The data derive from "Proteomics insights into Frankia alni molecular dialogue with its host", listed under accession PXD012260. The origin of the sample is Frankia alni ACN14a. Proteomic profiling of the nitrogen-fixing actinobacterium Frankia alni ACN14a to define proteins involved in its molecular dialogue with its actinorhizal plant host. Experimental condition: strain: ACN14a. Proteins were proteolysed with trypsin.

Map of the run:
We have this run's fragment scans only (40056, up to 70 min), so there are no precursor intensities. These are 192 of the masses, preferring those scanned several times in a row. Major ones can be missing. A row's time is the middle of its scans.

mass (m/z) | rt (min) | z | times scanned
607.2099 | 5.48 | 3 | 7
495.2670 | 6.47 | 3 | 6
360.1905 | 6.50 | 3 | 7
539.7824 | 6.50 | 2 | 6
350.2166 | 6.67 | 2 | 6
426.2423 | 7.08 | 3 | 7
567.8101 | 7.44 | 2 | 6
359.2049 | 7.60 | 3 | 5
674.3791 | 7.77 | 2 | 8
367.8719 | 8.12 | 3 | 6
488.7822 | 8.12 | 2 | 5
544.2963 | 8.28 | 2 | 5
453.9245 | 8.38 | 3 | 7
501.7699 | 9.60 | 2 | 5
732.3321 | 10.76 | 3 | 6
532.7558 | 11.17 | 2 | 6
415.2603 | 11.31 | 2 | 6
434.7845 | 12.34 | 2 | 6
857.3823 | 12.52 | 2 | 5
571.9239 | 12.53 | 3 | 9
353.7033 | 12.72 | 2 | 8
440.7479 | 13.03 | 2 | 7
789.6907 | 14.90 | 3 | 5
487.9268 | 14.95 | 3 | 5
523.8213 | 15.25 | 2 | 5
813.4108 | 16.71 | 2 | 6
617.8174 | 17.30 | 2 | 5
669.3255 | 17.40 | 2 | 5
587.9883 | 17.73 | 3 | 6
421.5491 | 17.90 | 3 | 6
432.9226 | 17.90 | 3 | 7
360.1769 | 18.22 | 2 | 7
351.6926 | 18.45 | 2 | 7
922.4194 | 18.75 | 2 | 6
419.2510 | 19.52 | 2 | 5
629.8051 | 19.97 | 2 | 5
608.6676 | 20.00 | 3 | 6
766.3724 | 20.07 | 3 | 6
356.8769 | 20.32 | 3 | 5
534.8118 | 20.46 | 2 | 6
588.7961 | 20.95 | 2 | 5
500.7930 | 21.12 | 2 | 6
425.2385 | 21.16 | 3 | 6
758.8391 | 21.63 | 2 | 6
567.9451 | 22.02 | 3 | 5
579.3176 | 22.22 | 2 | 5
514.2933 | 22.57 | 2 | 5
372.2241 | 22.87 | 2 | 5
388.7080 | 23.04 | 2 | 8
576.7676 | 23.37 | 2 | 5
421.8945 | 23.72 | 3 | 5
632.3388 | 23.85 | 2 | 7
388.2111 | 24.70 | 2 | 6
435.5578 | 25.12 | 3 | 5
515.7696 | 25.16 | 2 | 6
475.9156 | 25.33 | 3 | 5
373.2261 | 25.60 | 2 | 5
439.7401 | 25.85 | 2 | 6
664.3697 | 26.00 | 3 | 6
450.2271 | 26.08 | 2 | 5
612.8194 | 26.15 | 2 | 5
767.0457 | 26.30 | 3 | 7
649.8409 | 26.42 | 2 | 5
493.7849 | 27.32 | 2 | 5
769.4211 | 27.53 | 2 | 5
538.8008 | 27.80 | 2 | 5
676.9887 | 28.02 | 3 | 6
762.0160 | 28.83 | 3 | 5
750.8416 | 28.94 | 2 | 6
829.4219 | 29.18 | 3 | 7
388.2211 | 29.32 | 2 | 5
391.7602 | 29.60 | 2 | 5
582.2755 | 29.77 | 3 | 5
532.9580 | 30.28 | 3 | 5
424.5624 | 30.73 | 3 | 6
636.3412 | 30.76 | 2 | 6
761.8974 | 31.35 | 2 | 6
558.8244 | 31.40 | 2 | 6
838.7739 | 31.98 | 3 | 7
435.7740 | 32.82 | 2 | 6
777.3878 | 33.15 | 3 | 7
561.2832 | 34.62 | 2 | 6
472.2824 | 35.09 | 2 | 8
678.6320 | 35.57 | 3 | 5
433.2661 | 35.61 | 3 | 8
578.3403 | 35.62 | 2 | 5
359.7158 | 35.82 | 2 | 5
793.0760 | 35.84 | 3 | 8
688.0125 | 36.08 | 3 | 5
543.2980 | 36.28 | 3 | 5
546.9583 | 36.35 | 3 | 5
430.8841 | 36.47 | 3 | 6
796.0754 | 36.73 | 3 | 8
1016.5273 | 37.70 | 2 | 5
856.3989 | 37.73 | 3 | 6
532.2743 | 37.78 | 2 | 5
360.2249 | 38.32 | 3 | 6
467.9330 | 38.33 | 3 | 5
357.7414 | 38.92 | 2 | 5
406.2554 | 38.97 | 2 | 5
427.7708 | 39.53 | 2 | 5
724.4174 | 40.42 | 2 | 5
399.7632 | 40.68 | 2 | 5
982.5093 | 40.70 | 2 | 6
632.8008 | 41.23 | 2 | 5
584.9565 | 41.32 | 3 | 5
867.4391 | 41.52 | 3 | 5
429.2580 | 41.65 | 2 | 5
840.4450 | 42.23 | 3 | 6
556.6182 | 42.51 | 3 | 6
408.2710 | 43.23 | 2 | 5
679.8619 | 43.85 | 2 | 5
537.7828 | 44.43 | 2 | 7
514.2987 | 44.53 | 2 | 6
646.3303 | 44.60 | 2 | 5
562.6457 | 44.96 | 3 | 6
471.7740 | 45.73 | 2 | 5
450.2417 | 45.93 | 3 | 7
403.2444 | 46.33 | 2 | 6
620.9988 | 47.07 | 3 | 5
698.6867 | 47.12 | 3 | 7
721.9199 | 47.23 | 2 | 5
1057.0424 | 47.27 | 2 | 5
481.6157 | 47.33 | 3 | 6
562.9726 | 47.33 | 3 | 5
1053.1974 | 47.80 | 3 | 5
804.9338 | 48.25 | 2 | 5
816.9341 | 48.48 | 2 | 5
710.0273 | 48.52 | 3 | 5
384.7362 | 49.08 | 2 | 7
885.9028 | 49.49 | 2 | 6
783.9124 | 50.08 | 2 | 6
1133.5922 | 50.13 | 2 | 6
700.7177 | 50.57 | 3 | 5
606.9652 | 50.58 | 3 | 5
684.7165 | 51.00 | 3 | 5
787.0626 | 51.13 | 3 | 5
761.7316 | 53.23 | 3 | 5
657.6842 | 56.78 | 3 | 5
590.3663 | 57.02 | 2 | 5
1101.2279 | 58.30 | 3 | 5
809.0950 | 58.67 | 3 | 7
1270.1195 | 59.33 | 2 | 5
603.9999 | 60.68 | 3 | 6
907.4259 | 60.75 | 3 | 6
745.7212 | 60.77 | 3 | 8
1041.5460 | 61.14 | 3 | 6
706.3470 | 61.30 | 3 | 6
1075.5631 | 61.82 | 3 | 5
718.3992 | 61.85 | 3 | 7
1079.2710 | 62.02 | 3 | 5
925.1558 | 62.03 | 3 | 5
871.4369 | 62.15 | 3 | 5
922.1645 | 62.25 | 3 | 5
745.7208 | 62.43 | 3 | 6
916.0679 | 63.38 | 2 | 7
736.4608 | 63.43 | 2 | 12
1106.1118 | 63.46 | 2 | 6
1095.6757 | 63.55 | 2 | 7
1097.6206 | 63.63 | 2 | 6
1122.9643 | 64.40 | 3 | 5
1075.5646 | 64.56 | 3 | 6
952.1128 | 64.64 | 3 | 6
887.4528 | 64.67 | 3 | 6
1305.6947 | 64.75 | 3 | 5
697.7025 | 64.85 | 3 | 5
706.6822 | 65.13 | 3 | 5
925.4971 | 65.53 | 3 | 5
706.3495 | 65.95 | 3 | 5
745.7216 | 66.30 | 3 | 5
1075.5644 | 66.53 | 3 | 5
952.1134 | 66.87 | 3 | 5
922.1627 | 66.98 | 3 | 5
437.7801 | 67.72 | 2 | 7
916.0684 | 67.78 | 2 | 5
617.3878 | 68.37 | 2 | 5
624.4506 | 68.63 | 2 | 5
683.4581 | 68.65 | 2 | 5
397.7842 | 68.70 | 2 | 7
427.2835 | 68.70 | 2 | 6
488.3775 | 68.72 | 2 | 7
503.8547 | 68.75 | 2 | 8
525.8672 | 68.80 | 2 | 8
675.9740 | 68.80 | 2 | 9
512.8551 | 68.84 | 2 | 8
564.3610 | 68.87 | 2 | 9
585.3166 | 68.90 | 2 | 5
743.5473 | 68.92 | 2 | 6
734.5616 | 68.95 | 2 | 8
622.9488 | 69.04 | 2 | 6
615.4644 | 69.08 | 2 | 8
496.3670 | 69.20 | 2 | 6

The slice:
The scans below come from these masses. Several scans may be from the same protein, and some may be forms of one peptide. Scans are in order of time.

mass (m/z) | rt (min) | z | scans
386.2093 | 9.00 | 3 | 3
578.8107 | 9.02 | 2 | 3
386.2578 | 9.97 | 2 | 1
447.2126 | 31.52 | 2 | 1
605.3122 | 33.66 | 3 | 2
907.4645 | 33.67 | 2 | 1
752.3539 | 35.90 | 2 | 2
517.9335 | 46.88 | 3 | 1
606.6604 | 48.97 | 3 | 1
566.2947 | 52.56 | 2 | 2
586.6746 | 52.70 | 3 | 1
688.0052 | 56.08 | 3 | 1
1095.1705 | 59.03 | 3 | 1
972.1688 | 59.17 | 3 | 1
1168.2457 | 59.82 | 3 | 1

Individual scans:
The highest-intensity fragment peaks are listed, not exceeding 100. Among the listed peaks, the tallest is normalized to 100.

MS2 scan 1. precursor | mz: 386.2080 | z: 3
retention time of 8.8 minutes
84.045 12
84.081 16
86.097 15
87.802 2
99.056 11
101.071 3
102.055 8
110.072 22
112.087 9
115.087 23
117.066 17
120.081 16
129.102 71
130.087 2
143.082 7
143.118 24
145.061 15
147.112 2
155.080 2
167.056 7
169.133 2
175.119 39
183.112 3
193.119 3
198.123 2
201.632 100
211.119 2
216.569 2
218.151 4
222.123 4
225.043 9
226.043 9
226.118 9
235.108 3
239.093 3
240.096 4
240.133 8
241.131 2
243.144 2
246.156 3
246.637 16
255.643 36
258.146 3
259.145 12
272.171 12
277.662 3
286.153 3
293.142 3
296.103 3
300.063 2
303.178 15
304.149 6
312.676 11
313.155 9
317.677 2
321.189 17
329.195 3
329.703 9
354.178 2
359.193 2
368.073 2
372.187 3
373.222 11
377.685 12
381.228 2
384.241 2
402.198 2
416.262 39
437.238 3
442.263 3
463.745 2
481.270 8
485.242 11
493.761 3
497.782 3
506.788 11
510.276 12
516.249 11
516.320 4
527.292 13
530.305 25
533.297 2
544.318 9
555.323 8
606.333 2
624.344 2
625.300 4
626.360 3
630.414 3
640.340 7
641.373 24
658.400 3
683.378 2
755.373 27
Assigned peaks:
| m/z | ion |
|---|---|
| 175.119 | y1 |
| 303.178 | y2 |
| 416.262 | y3 |
| 544.318 | y4 |
| 641.373 | y5 |
| 321.189 | y5++ |
| 442.263 | y7++ |
| 145.061 | b2 |
| 402.198 | b4 |
| 286.153 | y2-NH3 |
| 527.292 | y4-NH3 |
| 624.344 | y5-NH3 |
| 312.676 | y5-NH3++ |
| 117.066 | a2 |
| 354.178 | internal EKN-H2O |
| 372.187 | internal EKN |
| 84.045 | immonium E-H2O |
| 84.081 | immonium K-NH3 |
| 86.097 | immonium L/I |
| 101.071 | immonium Q |
| 102.055 | immonium E |
| 112.087 | immonium R-NH3 |
Peptide candidates:
  GSEKNPQLQR (near certain, 99%)

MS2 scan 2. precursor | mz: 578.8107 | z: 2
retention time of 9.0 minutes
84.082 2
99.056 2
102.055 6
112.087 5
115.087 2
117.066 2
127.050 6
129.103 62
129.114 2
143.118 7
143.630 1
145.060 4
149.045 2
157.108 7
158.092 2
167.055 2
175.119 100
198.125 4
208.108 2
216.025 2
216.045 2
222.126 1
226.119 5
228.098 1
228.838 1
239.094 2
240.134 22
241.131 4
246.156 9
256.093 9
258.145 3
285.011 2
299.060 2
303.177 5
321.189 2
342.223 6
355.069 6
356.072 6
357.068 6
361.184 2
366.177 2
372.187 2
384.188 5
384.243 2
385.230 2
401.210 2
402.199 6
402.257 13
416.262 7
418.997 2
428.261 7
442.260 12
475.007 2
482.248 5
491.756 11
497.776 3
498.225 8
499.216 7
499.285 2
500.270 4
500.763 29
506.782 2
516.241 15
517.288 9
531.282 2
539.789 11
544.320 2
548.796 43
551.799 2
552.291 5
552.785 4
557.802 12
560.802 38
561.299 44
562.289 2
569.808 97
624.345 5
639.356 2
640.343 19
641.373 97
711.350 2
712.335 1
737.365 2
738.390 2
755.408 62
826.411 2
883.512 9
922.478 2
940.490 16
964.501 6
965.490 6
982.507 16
The same neutral mass as scan 1, at another charge and at about the same time. Recurring here: that scan's b4, y1, y2, y3, y4, y5, y5++ and y7++.
Assigned peaks:
| m/z | ion |
|---|---|
| 175.119 | y1 |
| 303.177 | y2 |
| 416.262 | y3 |
| 544.320 | y4 |
| 641.373 | y5 |
| 321.189 | y5++ |
| 755.408 | y6 |
| 883.512 | y7 |
| 442.260 | y7++ |
| 506.782 | y8++ |
| 145.060 | b2 |
| 402.199 | b4 |
| 516.241 | b5 |
| 982.507 | b9 |
| 491.756 | b9++ |
| 157.108 | y1-H2O |
| 158.092 | y1-NH3 |
| 624.345 | y5-NH3 |
| 738.390 | y6-NH3 |
| 497.776 | y8-H2O++ |
| 127.050 | b2-H2O |
| 256.093 | b3-H2O |
| 384.188 | b4-H2O |
| 498.225 | b5-H2O |
| 499.216 | b5-NH3 |
| 117.066 | a2 |
| 569.808 | precursor-H2O++ |
| 198.125 | internal PQ-CO |
| 226.119 | internal PQ |
| 240.134 | internal EK-H2O |
| 258.145 | internal EK |
| 372.187 | internal EKN |
| 84.082 | immonium K-NH3 |
| 102.055 | immonium E |
| 112.087 | immonium R-NH3 |
| 129.114 | immonium R |
Peptide candidates:
  GSEKNPQLQR (very likely, 90%)

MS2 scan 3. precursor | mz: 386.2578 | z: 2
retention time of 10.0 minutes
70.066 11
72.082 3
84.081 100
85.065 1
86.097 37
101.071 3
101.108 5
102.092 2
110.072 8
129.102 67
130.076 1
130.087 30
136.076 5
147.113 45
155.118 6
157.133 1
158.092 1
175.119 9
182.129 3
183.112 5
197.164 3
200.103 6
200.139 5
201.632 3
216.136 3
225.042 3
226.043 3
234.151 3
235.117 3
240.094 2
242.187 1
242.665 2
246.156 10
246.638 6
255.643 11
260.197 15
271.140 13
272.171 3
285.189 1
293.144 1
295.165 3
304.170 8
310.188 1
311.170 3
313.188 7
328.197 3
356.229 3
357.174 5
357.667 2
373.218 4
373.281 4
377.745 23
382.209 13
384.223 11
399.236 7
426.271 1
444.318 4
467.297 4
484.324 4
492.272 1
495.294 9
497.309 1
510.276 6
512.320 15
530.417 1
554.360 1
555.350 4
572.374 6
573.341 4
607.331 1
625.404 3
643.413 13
Assigned peaks:
| m/z | ion |
|---|---|
| 147.113 | y1 |
| 260.197 | y2 |
| 373.281 | y3 |
| 444.318 | y4 |
| 572.374 | y5 |
| 643.413 | y6 |
| 200.139 | b2 |
| 328.197 | b3 |
| 399.236 | b4 |
| 512.320 | b5 |
| 625.404 | b6 |
| 129.102 | y1-H2O |
| 130.087 | y1-NH3 |
| 242.187 | y2-H2O |
| 555.350 | y5-NH3 |
| 182.129 | b2-H2O |
| 183.112 | b2-NH3 |
| 310.188 | b3-H2O |
| 311.170 | b3-NH3 |
| 382.209 | b4-NH3 |
| 495.294 | b5-NH3 |
| 101.108 | a1 |
| 484.324 | a5 |
| 377.745 | precursor-NH3++ |
| 200.103 | internal AQ |
| 271.140 | internal AQA |
| 313.188 | internal QAI |
| 384.223 | internal AQAI |
| 426.271 | internal QAII |
| 84.081 | immonium K-NH3 |
| 86.097 | immonium L/I |
| 101.071 | immonium Q |
Peptide candidates:
  KAQAIIK (near certain, 99%)

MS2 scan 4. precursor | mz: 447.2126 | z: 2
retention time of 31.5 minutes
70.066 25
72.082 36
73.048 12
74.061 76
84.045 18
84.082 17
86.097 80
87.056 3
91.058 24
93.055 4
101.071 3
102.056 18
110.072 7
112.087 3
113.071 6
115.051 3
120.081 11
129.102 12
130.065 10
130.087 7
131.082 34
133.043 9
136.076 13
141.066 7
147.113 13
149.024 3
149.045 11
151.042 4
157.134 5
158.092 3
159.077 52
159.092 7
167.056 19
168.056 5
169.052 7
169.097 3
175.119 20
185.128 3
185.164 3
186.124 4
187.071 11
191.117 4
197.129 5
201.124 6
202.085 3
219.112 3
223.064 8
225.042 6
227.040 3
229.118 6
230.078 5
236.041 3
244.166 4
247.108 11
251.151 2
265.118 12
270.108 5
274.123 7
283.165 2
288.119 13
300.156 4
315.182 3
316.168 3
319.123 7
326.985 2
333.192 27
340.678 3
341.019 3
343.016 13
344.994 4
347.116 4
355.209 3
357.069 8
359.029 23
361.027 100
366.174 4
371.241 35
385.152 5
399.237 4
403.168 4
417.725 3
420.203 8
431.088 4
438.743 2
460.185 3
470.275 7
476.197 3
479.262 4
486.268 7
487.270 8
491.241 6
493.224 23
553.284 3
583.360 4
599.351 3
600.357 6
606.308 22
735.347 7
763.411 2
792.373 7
Assigned peaks:
| m/z | ion |
|---|---|
| 147.113 | y1 |
| 333.192 | y2 |
| 493.224 | y3 |
| 606.308 | y4 |
| 735.347 | y5 |
| 792.373 | y6 |
| 159.077 | b2 |
| 288.119 | b3 |
| 129.102 | y1-H2O |
| 130.087 | y1-NH3 |
| 315.182 | y2-H2O |
| 316.168 | y2-NH3 |
| 476.197 | y3-NH3 |
| 141.066 | b2-H2O |
| 270.108 | b3-H2O |
| 74.061 | a1 |
| 131.082 | a2 |
| 300.156 | internal GEL |
| 385.152 | internal ELC(+57.02)-H2O |
| 403.168 | internal ELC(+57.02) |
| 460.185 | internal GELC(+57.02) |
| 84.045 | immonium E-H2O |
| 84.082 | immonium K-NH3 |
| 86.097 | immonium L/I |
| 102.056 | immonium E |
| 133.043 | immonium C(cam) |
| 159.092 | immonium W |
Peptide candidates:
  TGELC(+57.02)WK (near certain, 99%)

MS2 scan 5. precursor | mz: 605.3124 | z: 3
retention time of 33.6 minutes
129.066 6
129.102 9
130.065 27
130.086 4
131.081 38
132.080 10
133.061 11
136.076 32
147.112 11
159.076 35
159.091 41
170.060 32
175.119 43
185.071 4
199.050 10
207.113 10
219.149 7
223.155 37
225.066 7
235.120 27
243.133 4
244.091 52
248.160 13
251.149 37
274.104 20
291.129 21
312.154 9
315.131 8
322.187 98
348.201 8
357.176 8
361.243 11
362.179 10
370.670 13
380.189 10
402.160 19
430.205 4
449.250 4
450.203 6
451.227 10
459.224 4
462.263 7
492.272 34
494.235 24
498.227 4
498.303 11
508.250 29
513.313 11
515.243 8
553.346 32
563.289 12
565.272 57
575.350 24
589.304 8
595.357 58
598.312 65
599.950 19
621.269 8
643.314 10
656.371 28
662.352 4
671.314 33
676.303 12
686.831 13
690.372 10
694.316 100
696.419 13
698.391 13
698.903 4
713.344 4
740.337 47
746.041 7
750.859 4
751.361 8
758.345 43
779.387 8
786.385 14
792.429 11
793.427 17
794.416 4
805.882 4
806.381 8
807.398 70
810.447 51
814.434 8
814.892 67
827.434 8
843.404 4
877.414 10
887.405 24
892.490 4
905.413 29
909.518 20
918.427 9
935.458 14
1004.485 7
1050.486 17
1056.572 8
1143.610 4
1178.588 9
Assigned peaks:
| m/z | ion |
|---|---|
| 147.112 | y1 |
| 248.160 | y2 |
| 361.243 | y3 |
| 498.303 | y4 |
| 595.357 | y5 |
| 810.447 | y7 |
| 909.518 | y8 |
| 1056.572 | y9 |
| 1143.610 | y10 |
| 251.149 | b2 |
| 380.189 | b3 |
| 451.227 | b4 |
| 508.250 | b5 |
| 671.314 | b6 |
| 758.345 | b7 |
| 905.413 | b8 |
| 1004.485 | b9 |
| 129.102 | y1-H2O |
| 130.086 | y1-NH3 |
| 792.429 | y7-H2O |
| 793.427 | y7-NH3 |
| 892.490 | y8-NH3 |
| 362.179 | b3-H2O |
| 740.337 | b7-H2O |
| 370.670 | b7-H2O++ |
| 887.405 | b8-H2O |
| 223.155 | a2 |
| 643.314 | a6 |
| 877.414 | a8 |
| 348.201 | internal PHI |
| 449.250 | internal TPHI |
| 136.076 | immonium Y |
Peptide candidates:
  HIEAGYSFVNTPHITK (near certain, 99%)

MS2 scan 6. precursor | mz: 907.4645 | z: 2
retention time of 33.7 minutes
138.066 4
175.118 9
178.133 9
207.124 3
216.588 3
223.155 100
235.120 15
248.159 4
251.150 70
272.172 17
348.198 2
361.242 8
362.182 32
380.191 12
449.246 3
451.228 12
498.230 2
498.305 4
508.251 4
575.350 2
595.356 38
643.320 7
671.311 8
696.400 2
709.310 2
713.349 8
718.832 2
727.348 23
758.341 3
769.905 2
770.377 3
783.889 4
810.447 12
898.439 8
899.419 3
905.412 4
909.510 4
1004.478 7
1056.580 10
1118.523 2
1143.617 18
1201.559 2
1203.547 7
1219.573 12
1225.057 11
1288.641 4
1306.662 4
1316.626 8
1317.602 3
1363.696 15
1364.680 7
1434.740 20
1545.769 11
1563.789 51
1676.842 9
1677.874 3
The same neutral mass as scan 5, in a different charge state and at about the same time. The peaks in common include scan 5's y2, y3, y4, y5, y7, y8, y9 and y10.
Assigned peaks:
| m/z | ion |
|---|---|
| 248.159 | y2 |
| 361.242 | y3 |
| 498.305 | y4 |
| 595.356 | y5 |
| 696.400 | y6 |
| 810.447 | y7 |
| 909.510 | y8 |
| 1056.580 | y9 |
| 1143.617 | y10 |
| 1306.662 | y11 |
| 1363.696 | y12 |
| 1434.740 | y13 |
| 1563.789 | y14 |
| 1676.842 | y15 |
| 251.150 | b2 |
| 380.191 | b3 |
| 451.228 | b4 |
| 508.251 | b5 |
| 671.311 | b6 |
| 758.341 | b7 |
| 905.412 | b8 |
| 1004.478 | b9 |
| 1118.523 | b10 |
| 1219.573 | b11 |
| 1316.626 | b12 |
| 727.348 | b13++ |
| 783.889 | b14++ |
| 1545.769 | y14-H2O |
| 362.182 | b3-H2O |
| 1201.559 | b11-H2O |
| 718.832 | b13-NH3++ |
| 223.155 | a2 |
| 643.320 | a6 |
| 207.124 | internal PH-CO |
| 235.120 | internal PH |
| 449.246 | internal TPHI |
Peptide candidates:
  HIEAGYSFVNTPHITK (near certain, 99%)

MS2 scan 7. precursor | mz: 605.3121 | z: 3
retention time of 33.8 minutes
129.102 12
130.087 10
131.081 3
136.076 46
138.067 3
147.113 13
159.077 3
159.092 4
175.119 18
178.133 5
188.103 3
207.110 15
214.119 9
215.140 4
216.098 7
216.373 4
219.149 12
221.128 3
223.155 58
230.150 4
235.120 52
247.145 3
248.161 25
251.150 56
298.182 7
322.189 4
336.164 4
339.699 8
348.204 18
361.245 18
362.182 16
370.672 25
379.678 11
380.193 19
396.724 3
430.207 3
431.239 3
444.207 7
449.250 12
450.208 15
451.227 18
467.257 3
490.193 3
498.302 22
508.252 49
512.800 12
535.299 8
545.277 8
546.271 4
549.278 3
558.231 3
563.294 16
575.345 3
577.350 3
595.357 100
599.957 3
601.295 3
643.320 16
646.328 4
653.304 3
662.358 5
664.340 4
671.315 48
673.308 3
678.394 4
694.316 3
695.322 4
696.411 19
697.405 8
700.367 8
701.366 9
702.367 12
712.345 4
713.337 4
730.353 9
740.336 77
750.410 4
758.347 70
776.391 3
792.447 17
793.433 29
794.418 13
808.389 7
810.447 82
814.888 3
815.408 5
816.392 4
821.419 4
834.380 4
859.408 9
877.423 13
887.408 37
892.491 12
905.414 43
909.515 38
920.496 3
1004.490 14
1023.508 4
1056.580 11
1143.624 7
Same neutral mass as scan 6, at another charge and at about the same time. The peaks in common include that scan's y3, y4, y5, y6, y7, y8, y9 and y10.
Assigned peaks:
| m/z | ion |
|---|---|
| 147.113 | y1 |
| 248.161 | y2 |
| 361.245 | y3 |
| 498.302 | y4 |
| 595.357 | y5 |
| 298.182 | y5++ |
| 696.411 | y6 |
| 810.447 | y7 |
| 909.515 | y8 |
| 1056.580 | y9 |
| 1143.624 | y10 |
| 251.150 | b2 |
| 380.193 | b3 |
| 451.227 | b4 |
| 508.252 | b5 |
| 671.315 | b6 |
| 336.164 | b6++ |
| 758.347 | b7 |
| 379.678 | b7++ |
| 905.414 | b8 |
| 1004.490 | b9 |
| 129.102 | y1-H2O |
| 130.087 | y1-NH3 |
| 230.150 | y2-H2O |
| 577.350 | y5-H2O |
| 678.394 | y6-H2O |
| 339.699 | y6-H2O++ |
| 396.724 | y7-H2O++ |
| 892.491 | y8-NH3 |
| 362.182 | b3-H2O |
| 653.304 | b6-H2O |
| 740.336 | b7-H2O |
| 370.672 | b7-H2O++ |
| 887.408 | b8-H2O |
| 444.207 | b8-H2O++ |
| 223.155 | a2 |
| 643.320 | a6 |
| 730.353 | a7 |
| 877.423 | a8 |
| 188.103 | internal NT-CO |
| 214.119 | internal VN |
| 215.140 | internal IT |
| 216.098 | internal NT |
| 219.149 | internal FV-CO |
| 235.120 | internal PH |
| 247.145 | internal FV |
| 348.204 | internal PHI |
| 449.250 | internal TPHI |
| 450.208 | internal NTPH |
| 136.076 | immonium Y |
Peptide candidates:
  HIEAGYSFVNTPHITK (near certain, 99%)

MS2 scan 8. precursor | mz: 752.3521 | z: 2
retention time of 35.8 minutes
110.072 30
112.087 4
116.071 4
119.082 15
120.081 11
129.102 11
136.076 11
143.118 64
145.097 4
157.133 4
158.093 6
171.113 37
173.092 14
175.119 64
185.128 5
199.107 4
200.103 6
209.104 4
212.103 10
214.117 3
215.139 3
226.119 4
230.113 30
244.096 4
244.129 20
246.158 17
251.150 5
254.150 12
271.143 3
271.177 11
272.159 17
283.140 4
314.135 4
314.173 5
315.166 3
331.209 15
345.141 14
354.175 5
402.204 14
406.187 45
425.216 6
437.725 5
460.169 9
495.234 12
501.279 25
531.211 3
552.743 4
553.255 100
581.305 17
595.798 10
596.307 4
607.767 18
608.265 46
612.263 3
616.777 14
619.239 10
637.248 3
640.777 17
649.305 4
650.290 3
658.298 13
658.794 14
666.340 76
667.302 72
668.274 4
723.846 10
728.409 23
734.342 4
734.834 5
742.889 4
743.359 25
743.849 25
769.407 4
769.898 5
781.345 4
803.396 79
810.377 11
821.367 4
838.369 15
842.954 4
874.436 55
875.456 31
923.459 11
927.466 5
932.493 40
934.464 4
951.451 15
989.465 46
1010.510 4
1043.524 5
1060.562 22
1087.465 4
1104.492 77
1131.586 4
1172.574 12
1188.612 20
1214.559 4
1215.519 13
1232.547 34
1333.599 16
Assigned peaks:
| m/z | ion |
|---|---|
| 175.119 | y1 |
| 246.158 | y2 |
| 406.187 | y3 |
| 553.255 | y4 |
| 666.340 | y5 |
| 803.396 | y6 |
| 402.204 | y6++ |
| 874.436 | y7 |
| 437.725 | y7++ |
| 989.465 | y8 |
| 495.234 | y8++ |
| 1104.492 | y9 |
| 552.743 | y9++ |
| 1232.547 | y10 |
| 616.777 | y10++ |
| 1333.599 | y11 |
| 667.302 | y11++ |
| 723.846 | y12++ |
| 171.113 | b2 |
| 272.159 | b3 |
| 838.369 | b8 |
| 951.451 | b9 |
| 158.093 | y1-NH3 |
| 649.305 | y5-NH3 |
| 1087.465 | y9-NH3 |
| 1215.519 | y10-NH3 |
| 607.767 | y10-H2O++ |
| 608.265 | y10-NH3++ |
| 658.298 | y11-H2O++ |
| 658.794 | y11-NH3++ |
| 254.150 | b3-H2O |
| 612.263 | b6-H2O |
| 143.118 | a2 |
| 810.377 | a8 |
| 923.459 | a9 |
| 743.359 | precursor-H2O++ |
| 743.849 | precursor-NH3++ |
| 209.104 | internal AH |
| 212.103 | internal TQ-H2O |
| 215.139 | internal LT |
| 230.113 | internal TQ |
| 251.150 | internal HL |
| 345.141 | internal TQD |
| 460.169 | internal TQDD |
| 110.072 | immonium H |
| 112.087 | immonium R-NH3 |
| 120.081 | immonium F |
Peptide candidates:
  GLTQDDAHLFC(+57.02)AR (near certain, 99%)

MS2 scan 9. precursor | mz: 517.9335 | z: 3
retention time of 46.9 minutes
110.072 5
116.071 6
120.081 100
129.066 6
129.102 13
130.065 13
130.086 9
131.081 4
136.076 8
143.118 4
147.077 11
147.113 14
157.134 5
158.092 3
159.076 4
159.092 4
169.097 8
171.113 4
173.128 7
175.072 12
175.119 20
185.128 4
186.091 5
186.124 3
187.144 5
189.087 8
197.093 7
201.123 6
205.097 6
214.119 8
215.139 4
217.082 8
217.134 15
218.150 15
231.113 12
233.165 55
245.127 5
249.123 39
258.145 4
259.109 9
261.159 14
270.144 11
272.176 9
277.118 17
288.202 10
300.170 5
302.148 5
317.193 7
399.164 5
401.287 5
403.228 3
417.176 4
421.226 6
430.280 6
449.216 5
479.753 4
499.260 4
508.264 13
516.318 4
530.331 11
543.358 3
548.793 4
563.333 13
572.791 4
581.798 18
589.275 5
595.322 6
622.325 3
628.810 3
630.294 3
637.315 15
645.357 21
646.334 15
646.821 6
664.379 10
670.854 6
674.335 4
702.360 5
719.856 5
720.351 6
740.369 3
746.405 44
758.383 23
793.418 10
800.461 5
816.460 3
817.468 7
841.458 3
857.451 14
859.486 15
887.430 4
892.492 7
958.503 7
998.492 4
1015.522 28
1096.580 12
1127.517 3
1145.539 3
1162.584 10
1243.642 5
Assigned peaks:
| m/z | ion |
|---|---|
| 147.113 | y1 |
| 595.322 | y4 |
| 758.383 | y5 |
| 857.451 | y6 |
| 958.503 | y7 |
| 479.753 | y7++ |
| 1015.522 | y8 |
| 508.264 | y8++ |
| 1162.584 | y9 |
| 581.798 | y9++ |
| 719.856 | y11++ |
| 261.159 | b2 |
| 129.102 | y1-H2O |
| 130.086 | y1-NH3 |
| 258.145 | y2-H2O |
| 740.369 | y5-H2O |
| 998.492 | y8-NH3 |
| 499.260 | y8-H2O++ |
| 572.791 | y9-H2O++ |
| 637.315 | y10-H2O++ |
| 233.165 | a2 |
| 449.216 | internal RYE |
| 120.081 | immonium F |
| 136.076 | immonium Y |
| 720.351 | y11++ iso1 |
Peptide candidates:
  LFEFGTVYRYEK (near certain, 99%)
Another precursor seems to contribute: VNPFGFVETPYRK (3+, m/z 518.61): b2 214.119, y4 563.333, y5 664.379, y6 793.418, y7 892.492, y9 1096.580, y10 1243.642

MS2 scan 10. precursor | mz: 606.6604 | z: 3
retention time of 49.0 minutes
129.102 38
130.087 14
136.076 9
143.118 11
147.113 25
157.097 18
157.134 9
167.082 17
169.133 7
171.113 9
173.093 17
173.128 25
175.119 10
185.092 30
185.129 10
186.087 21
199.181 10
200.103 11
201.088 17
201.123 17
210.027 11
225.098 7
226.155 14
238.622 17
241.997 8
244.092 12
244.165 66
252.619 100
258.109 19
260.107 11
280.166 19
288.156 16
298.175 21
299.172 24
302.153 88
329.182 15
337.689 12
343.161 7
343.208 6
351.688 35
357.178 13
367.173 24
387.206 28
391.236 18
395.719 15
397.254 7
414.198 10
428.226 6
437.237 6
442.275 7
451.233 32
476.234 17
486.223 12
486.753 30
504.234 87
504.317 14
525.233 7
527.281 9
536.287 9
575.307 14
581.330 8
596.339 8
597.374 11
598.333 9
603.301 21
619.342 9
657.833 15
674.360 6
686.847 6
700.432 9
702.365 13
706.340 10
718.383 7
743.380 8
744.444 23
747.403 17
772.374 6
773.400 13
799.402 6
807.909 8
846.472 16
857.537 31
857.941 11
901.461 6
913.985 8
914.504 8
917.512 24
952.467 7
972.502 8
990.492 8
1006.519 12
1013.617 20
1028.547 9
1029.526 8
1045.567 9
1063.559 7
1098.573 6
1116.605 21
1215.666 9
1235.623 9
Assigned peaks:
| m/z | ion |
|---|---|
| 147.113 | y1 |
| 244.165 | y2 |
| 391.236 | y3 |
| 504.317 | y4 |
| 619.342 | y5 |
| 747.403 | y6 |
| 846.472 | y7 |
| 917.512 | y8 |
| 1045.567 | y9 |
| 1116.605 | y10 |
| 1215.666 | y11 |
| 225.098 | b2 |
| 367.173 | b4 |
| 504.234 | b5 |
| 252.619 | b5++ |
| 603.301 | b6 |
| 302.153 | b6++ |
| 702.365 | b7 |
| 351.688 | b7++ |
| 773.400 | b8 |
| 387.206 | b8++ |
| 901.461 | b9 |
| 451.233 | b9++ |
| 972.502 | b10 |
| 486.753 | b10++ |
| 536.287 | b11++ |
| 657.833 | b13++ |
| 129.102 | y1-H2O |
| 130.087 | y1-NH3 |
| 226.155 | y2-H2O |
| 1028.547 | y9-NH3 |
| 486.223 | b5-H2O |
| 527.281 | b11-H2O++ |
| 476.234 | a5 |
| 575.307 | a6 |
| 143.118 | internal VA-CO |
| 171.113 | internal VA |
| 200.103 | internal AQ |
| 244.092 | internal QD |
| 299.172 | internal VAQ |
| 343.161 | internal VQD |
| 357.178 | internal QDL |
| 414.198 | internal AVQD |
Peptide candidates:
  HSAAHVVAQAVQDLFPK (near certain, 99%)

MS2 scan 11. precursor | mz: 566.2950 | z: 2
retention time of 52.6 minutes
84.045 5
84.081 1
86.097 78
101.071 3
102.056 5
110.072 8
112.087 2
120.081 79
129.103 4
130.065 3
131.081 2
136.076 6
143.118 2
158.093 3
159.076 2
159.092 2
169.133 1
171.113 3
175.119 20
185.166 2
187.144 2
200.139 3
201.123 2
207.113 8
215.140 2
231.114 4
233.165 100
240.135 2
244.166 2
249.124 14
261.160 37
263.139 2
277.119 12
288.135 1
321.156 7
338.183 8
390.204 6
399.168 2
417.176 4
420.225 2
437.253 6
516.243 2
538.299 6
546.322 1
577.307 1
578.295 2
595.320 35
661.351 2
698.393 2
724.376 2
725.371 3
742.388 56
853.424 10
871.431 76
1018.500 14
Against scan 9, this peptide measures about 420.20 Da lighter. The peaks in common include scan 9's b2. Moved by the same mass: that scan's y4 to 175.119 (y1 here), y5 to 338.183 (y2 here), y6 to 437.253 (y3 here), y7 to 538.299 (y4 here), y8 to 595.320 (y5 here).
Assigned peaks:
| m/z | ion |
|---|---|
| 175.119 | y1 |
| 338.183 | y2 |
| 437.253 | y3 |
| 538.299 | y4 |
| 595.320 | y5 |
| 742.388 | y6 |
| 871.431 | y7 |
| 1018.500 | y8 |
| 261.160 | b2 |
| 390.204 | b3 |
| 158.093 | y1-NH3 |
| 321.156 | y2-NH3 |
| 420.225 | y3-NH3 |
| 577.307 | y5-H2O |
| 578.295 | y5-NH3 |
| 724.376 | y6-H2O |
| 853.424 | y7-H2O |
| 233.165 | a2 |
| 131.081 | internal GT-CO |
| 159.076 | internal GT |
| 201.123 | internal TV |
| 249.124 | internal FE-CO |
| 263.139 | internal VY |
| 277.119 | internal FE |
| 84.045 | immonium E-H2O |
| 86.097 | immonium L/I |
| 102.056 | immonium E |
| 112.087 | immonium R-NH3 |
| 120.081 | immonium F |
| 136.076 | immonium Y |
Peptide candidates:
  LFEFGTVYR (near certain, 99%)

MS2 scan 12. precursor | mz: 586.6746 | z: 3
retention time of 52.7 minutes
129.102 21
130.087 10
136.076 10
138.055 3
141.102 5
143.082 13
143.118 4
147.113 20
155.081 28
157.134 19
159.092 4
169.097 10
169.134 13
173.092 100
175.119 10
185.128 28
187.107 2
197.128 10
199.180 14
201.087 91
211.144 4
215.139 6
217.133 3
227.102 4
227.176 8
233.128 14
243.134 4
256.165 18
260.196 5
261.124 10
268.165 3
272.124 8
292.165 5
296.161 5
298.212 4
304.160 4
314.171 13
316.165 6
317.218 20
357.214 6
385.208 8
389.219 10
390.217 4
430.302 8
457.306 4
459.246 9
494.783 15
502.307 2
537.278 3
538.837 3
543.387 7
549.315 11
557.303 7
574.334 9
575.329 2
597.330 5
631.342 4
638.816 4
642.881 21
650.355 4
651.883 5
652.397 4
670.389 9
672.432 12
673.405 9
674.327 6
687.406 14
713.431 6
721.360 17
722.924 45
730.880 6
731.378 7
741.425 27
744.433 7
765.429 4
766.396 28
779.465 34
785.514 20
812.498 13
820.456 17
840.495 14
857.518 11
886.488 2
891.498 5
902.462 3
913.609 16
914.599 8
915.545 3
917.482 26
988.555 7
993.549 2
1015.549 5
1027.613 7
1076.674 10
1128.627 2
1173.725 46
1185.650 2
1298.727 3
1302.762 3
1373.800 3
Assigned peaks:
| m/z | ion |
|---|---|
| 147.113 | y1 |
| 260.196 | y2 |
| 317.218 | y3 |
| 430.302 | y4 |
| 543.387 | y5 |
| 672.432 | y6 |
| 785.514 | y7 |
| 913.609 | y8 |
| 457.306 | y8++ |
| 1076.674 | y9 |
| 538.837 | y9++ |
| 1173.725 | y10 |
| 1302.762 | y11 |
| 651.883 | y11++ |
| 1373.800 | y12 |
| 687.406 | y12++ |
| 722.924 | y13++ |
| 779.465 | y14++ |
| 201.087 | b2 |
| 314.171 | b3 |
| 385.208 | b4 |
| 129.102 | y1-H2O |
| 130.087 | y1-NH3 |
| 642.881 | y11-H2O++ |
| 296.161 | b3-H2O |
| 173.092 | a2 |
| 357.214 | a4 |
| 143.082 | internal AA |
| 157.134 | internal LA-CO |
| 185.128 | internal LA |
| 199.180 | internal LI-CO |
| 215.139 | internal EL-CO |
| 227.102 | internal EP |
| 227.176 | internal LI |
| 233.128 | internal PY-CO |
| 243.134 | internal EL |
| 256.165 | internal LAA |
| 261.124 | internal PY |
| 272.124 | internal AAE |
| 292.165 | internal YK |
| 389.219 | internal PYK |
| 631.342 | internal PYKIE |
| 744.433 | internal PYKIEL |
| 136.076 | immonium Y |
Peptide candidates:
  AELAAEPYKIELIGLK (near certain, 99%)
Another precursor seems to contribute: RTGEILAVPVGDGFLGR (3+, m/z 586.33): y1 175.119, y5 549.315, b5 557.303, b6 670.389, y7 721.360, b7 741.425, b8 840.495, y9 917.482

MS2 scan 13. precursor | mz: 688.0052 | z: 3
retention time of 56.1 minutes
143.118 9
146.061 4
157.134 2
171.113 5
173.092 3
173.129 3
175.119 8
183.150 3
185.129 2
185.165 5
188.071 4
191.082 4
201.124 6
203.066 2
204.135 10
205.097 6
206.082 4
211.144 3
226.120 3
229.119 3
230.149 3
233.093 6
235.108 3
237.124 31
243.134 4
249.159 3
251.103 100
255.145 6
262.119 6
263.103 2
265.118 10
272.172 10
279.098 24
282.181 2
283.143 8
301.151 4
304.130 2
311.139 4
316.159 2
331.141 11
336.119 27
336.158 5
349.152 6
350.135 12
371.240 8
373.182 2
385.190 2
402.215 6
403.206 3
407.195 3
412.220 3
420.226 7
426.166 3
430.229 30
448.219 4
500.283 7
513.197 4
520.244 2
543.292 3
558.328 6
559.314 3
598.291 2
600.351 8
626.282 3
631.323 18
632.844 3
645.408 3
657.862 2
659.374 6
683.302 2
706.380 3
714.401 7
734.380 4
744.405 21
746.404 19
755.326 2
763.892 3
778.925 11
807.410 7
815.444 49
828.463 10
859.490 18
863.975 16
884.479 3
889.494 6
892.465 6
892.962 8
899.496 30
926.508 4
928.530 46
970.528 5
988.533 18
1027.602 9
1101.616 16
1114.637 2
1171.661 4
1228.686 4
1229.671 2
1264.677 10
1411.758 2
Assigned peaks:
| m/z | ion |
|---|---|
| 204.135 | y2 |
| 430.229 | y4 |
| 558.328 | y5 |
| 659.374 | y6 |
| 746.404 | y7 |
| 859.490 | y8 |
| 988.533 | y9 |
| 1101.616 | y10 |
| 1264.677 | y11 |
| 632.844 | y11++ |
| 1411.758 | y12 |
| 706.380 | y12++ |
| 763.892 | y13++ |
| 807.410 | y14++ |
| 892.465 | y16++ |
| 279.098 | b2 |
| 336.119 | b3 |
| 412.220 | y4-H2O |
| 970.528 | y9-H2O |
| 251.103 | a2 |
| 350.135 | internal SDF |
| 426.166 | internal DFY |
| 513.197 | internal SDFY |
| 892.962 | y16++ iso1 |
Peptide candidates:
  DYGLSDFYLELSTKPEGK (near certain, 99%)

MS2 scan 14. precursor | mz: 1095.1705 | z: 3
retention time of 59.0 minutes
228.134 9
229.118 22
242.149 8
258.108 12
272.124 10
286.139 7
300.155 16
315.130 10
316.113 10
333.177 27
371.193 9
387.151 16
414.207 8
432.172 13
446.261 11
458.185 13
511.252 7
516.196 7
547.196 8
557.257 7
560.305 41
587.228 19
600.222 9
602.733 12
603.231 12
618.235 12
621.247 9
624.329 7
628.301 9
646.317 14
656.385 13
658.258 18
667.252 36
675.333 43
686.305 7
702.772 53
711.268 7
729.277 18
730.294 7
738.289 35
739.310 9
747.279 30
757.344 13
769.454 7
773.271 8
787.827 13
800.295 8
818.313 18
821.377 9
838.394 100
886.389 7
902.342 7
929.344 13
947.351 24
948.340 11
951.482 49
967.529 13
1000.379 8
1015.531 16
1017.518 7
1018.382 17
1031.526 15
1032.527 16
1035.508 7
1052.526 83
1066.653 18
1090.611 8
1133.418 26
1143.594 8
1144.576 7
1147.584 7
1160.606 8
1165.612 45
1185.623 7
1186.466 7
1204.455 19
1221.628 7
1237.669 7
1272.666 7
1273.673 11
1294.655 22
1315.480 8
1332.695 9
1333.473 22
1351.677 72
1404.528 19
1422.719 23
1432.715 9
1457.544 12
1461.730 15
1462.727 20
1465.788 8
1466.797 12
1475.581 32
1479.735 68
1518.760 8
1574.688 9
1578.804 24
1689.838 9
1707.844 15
Assigned peaks:
| m/z | ion |
|---|---|
| 333.177 | y3 |
| 446.261 | y4 |
| 560.305 | y5 |
| 675.333 | y6 |
| 838.394 | y7 |
| 951.482 | y8 |
| 1052.526 | y9 |
| 1165.612 | y10 |
| 1294.655 | y11 |
| 1351.677 | y12 |
| 1422.719 | y13 |
| 1479.735 | y14 |
| 1578.804 | y15 |
| 1707.844 | y16 |
| 432.172 | b5 |
| 547.196 | b6 |
| 618.235 | b7 |
| 747.279 | b8 |
| 818.313 | b9 |
| 947.351 | b10 |
| 1133.418 | b12 |
| 1204.455 | b13 |
| 1404.528 | b15 |
| 1475.581 | b16 |
| 821.377 | y7-NH3 |
| 1035.508 | y9-NH3 |
| 1461.730 | y14-H2O |
| 1689.838 | y16-H2O |
| 600.222 | b7-H2O |
| 729.277 | b8-H2O |
| 929.344 | b10-H2O |
| 1000.379 | b11-H2O |
| 1315.480 | b14-H2O |
| 228.134 | internal NL |
| 229.118 | internal VE |
| 242.149 | internal AAV |
| 258.108 | internal AGE |
| 272.124 | internal AEA |
| 286.139 | internal EVG |
| 300.155 | internal AVE |
| 315.130 | internal GAGE |
| 316.113 | internal EDA |
| 371.193 | internal EAAV |
| 387.151 | internal DAEA |
| 458.185 | internal DNLD |
| 1462.727 | y14-H2O iso1 |
Peptide candidates:
  SSAGEDAEAEADAEAAVEVGAGELTIYDNLDAK as its M+2 isotope (near certain, 99%)

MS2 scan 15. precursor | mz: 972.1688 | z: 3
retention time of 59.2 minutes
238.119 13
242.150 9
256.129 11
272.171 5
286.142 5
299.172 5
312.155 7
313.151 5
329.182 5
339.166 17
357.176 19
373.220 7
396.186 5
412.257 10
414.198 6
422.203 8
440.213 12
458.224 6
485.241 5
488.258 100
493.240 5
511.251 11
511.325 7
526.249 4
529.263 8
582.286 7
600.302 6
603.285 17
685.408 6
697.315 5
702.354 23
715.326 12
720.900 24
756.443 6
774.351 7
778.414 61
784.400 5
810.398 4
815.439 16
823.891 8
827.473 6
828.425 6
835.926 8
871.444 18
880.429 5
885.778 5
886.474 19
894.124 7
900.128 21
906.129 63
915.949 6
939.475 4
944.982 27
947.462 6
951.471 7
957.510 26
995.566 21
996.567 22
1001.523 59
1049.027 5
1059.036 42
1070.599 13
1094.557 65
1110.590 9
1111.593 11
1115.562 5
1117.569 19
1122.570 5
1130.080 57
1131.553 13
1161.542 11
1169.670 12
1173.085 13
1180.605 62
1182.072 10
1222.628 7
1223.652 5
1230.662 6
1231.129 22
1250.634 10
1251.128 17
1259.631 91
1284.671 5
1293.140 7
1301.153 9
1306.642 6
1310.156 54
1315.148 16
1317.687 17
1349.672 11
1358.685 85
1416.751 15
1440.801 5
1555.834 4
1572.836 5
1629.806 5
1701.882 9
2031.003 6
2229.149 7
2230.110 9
Assigned peaks:
| m/z | ion |
|---|---|
| 488.258 | y4 |
| 603.285 | y5 |
| 702.354 | y6 |
| 815.439 | y7 |
| 886.474 | y8 |
| 957.510 | y9 |
| 1070.599 | y10 |
| 1169.670 | y11 |
| 1440.801 | y13 |
| 720.900 | y13++ |
| 1555.834 | y14 |
| 778.414 | y14++ |
| 835.926 | y15++ |
| 871.444 | y16++ |
| 944.982 | y17++ |
| 1001.523 | y18++ |
| 1059.036 | y19++ |
| 1094.557 | y20++ |
| 1130.080 | y21++ |
| 1180.605 | y22++ |
| 1231.129 | y23++ |
| 1259.631 | y24++ |
| 1310.156 | y25++ |
| 1358.685 | y26++ |
| 906.129 | y26+++ |
| 1250.634 | y24-H2O++ |
| 1251.128 | y24-NH3++ |
| 1301.153 | y25-H2O++ |
| 1349.672 | y26-H2O++ |
| 238.119 | internal PTG-H2O |
| 256.129 | internal PTG |
| 357.176 | internal PTGT |
| 458.224 | internal PTGTT |
| 529.263 | internal PTGTTA |
Peptide candidates:
  VVPTGTTAADLFADDRDVIAALVDGQQR (near certain, 99%)
Another precursor seems to contribute: IQEGVVSLGLYGEIFYR (2+, m/z 972.02): b2 242.150, y6 784.400, y7 947.462, y9 1117.569, y11 1317.687, y12 1416.751, y14 1572.836, y15 1701.882

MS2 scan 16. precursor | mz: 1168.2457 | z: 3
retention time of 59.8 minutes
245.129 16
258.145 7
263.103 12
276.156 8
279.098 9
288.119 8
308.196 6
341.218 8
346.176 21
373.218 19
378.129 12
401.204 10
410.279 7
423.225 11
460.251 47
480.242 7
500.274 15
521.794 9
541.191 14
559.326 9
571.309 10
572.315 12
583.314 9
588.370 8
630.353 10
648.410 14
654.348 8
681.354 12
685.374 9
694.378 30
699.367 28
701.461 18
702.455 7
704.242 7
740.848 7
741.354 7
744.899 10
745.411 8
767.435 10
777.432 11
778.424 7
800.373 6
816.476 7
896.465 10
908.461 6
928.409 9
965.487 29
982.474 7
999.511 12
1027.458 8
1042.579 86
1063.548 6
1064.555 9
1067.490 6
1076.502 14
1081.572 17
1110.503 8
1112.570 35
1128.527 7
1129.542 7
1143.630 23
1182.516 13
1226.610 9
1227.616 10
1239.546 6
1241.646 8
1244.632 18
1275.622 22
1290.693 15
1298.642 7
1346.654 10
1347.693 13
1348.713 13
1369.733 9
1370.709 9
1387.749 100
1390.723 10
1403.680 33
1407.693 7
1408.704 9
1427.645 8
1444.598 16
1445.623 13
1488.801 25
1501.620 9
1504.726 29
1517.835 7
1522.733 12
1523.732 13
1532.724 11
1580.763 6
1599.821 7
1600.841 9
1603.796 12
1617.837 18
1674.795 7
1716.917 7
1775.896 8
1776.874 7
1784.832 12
Assigned peaks:
| m/z | ion |
|---|---|
| 276.156 | y2 |
| 588.370 | y5 |
| 701.461 | y6 |
| 816.476 | y7 |
| 1042.579 | y9 |
| 521.794 | y9++ |
| 1143.630 | y10 |
| 572.315 | y10++ |
| 1290.693 | y11 |
| 1387.749 | y12 |
| 694.378 | y12++ |
| 1488.801 | y13 |
| 744.899 | y13++ |
| 1617.837 | y14 |
| 1716.917 | y15 |
| 1580.763 | y27++ |
| 341.218 | b4 |
| 648.410 | b7 |
| 1081.572 | b11 |
| 1244.632 | b12 |
| 1407.693 | b13 |
| 1522.733 | b14 |
| 1784.832 | b16 |
| 258.145 | y2-H2O |
| 1369.733 | y12-H2O |
| 1370.709 | y12-NH3 |
| 685.374 | y12-H2O++ |
| 1599.821 | y14-H2O |
| 1275.622 | y21-NH3++ |
| 1523.732 | y26-NH3++ |
| 1063.548 | b11-H2O |
| 1064.555 | b11-NH3 |
| 1226.610 | b12-H2O |
| 1227.616 | b12-NH3 |
| 1504.726 | b14-H2O |
| 245.129 | internal PF |
| 263.103 | internal DF |
| 279.098 | internal YD |
| 308.196 | internal PPI |
| 346.176 | internal TPF |
| 378.129 | internal DFD |
| 423.225 | internal PPID |
| 541.191 | internal YDFD |
| 654.348 | internal PEDLKA |
| 1408.704 | b13 iso1 |
Peptide candidates:
  LGIGPPIDNGFYYDFDVETPFTPEDLKAIEK as its M+2 isotope (very likely, 95%)

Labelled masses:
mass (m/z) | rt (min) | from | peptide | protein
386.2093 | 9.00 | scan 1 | GSEKNPQLQR | thrS
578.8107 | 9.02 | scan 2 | GSEKNPQLQR | thrS
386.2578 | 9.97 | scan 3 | KAQAIIK | thrS
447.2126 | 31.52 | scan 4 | TGELC(+57.02)WK | thrS
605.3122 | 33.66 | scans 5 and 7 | HIEAGYSFVNTPHITK | thrS
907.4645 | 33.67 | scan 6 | HIEAGYSFVNTPHITK | thrS
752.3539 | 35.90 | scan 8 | GLTQDDAHLFC(+57.02)AR | thrS
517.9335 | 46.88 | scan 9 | LFEFGTVYRYEK | thrS
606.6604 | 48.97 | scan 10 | HSAAHVVAQAVQDLFPK | thrS
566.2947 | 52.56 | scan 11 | LFEFGTVYR | thrS
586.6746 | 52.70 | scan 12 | AELAAEPYKIELIGLK | thrS
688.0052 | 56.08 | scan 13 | DYGLSDFYLELSTKPEGK | thrS
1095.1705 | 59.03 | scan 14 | SSAGEDAEAEADAEAAVEVGAGELTIYDNLDAK as its M+2 isotope | thrS
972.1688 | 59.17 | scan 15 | VVPTGTTAADLFADDRDVIAALVDGQQR | thrS
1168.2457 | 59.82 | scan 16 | LGIGPPIDNGFYYDFDVETPFTPEDLKAIEK as its M+2 isotope | thrS

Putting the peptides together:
- Scans 1, 2, 3, 4, 5, 6, 7, 8, 9, 10, 11, 12, 13, 14, 15 and 16: 13 peptides of Threonine--tRNA ligase (thrS, Q0RFD7). These scans cover residues 46-73, 101-117, 120-157, 174-229, 258-267, 336-351, 408-419, 431-443 and 463-480 of its 692 residues.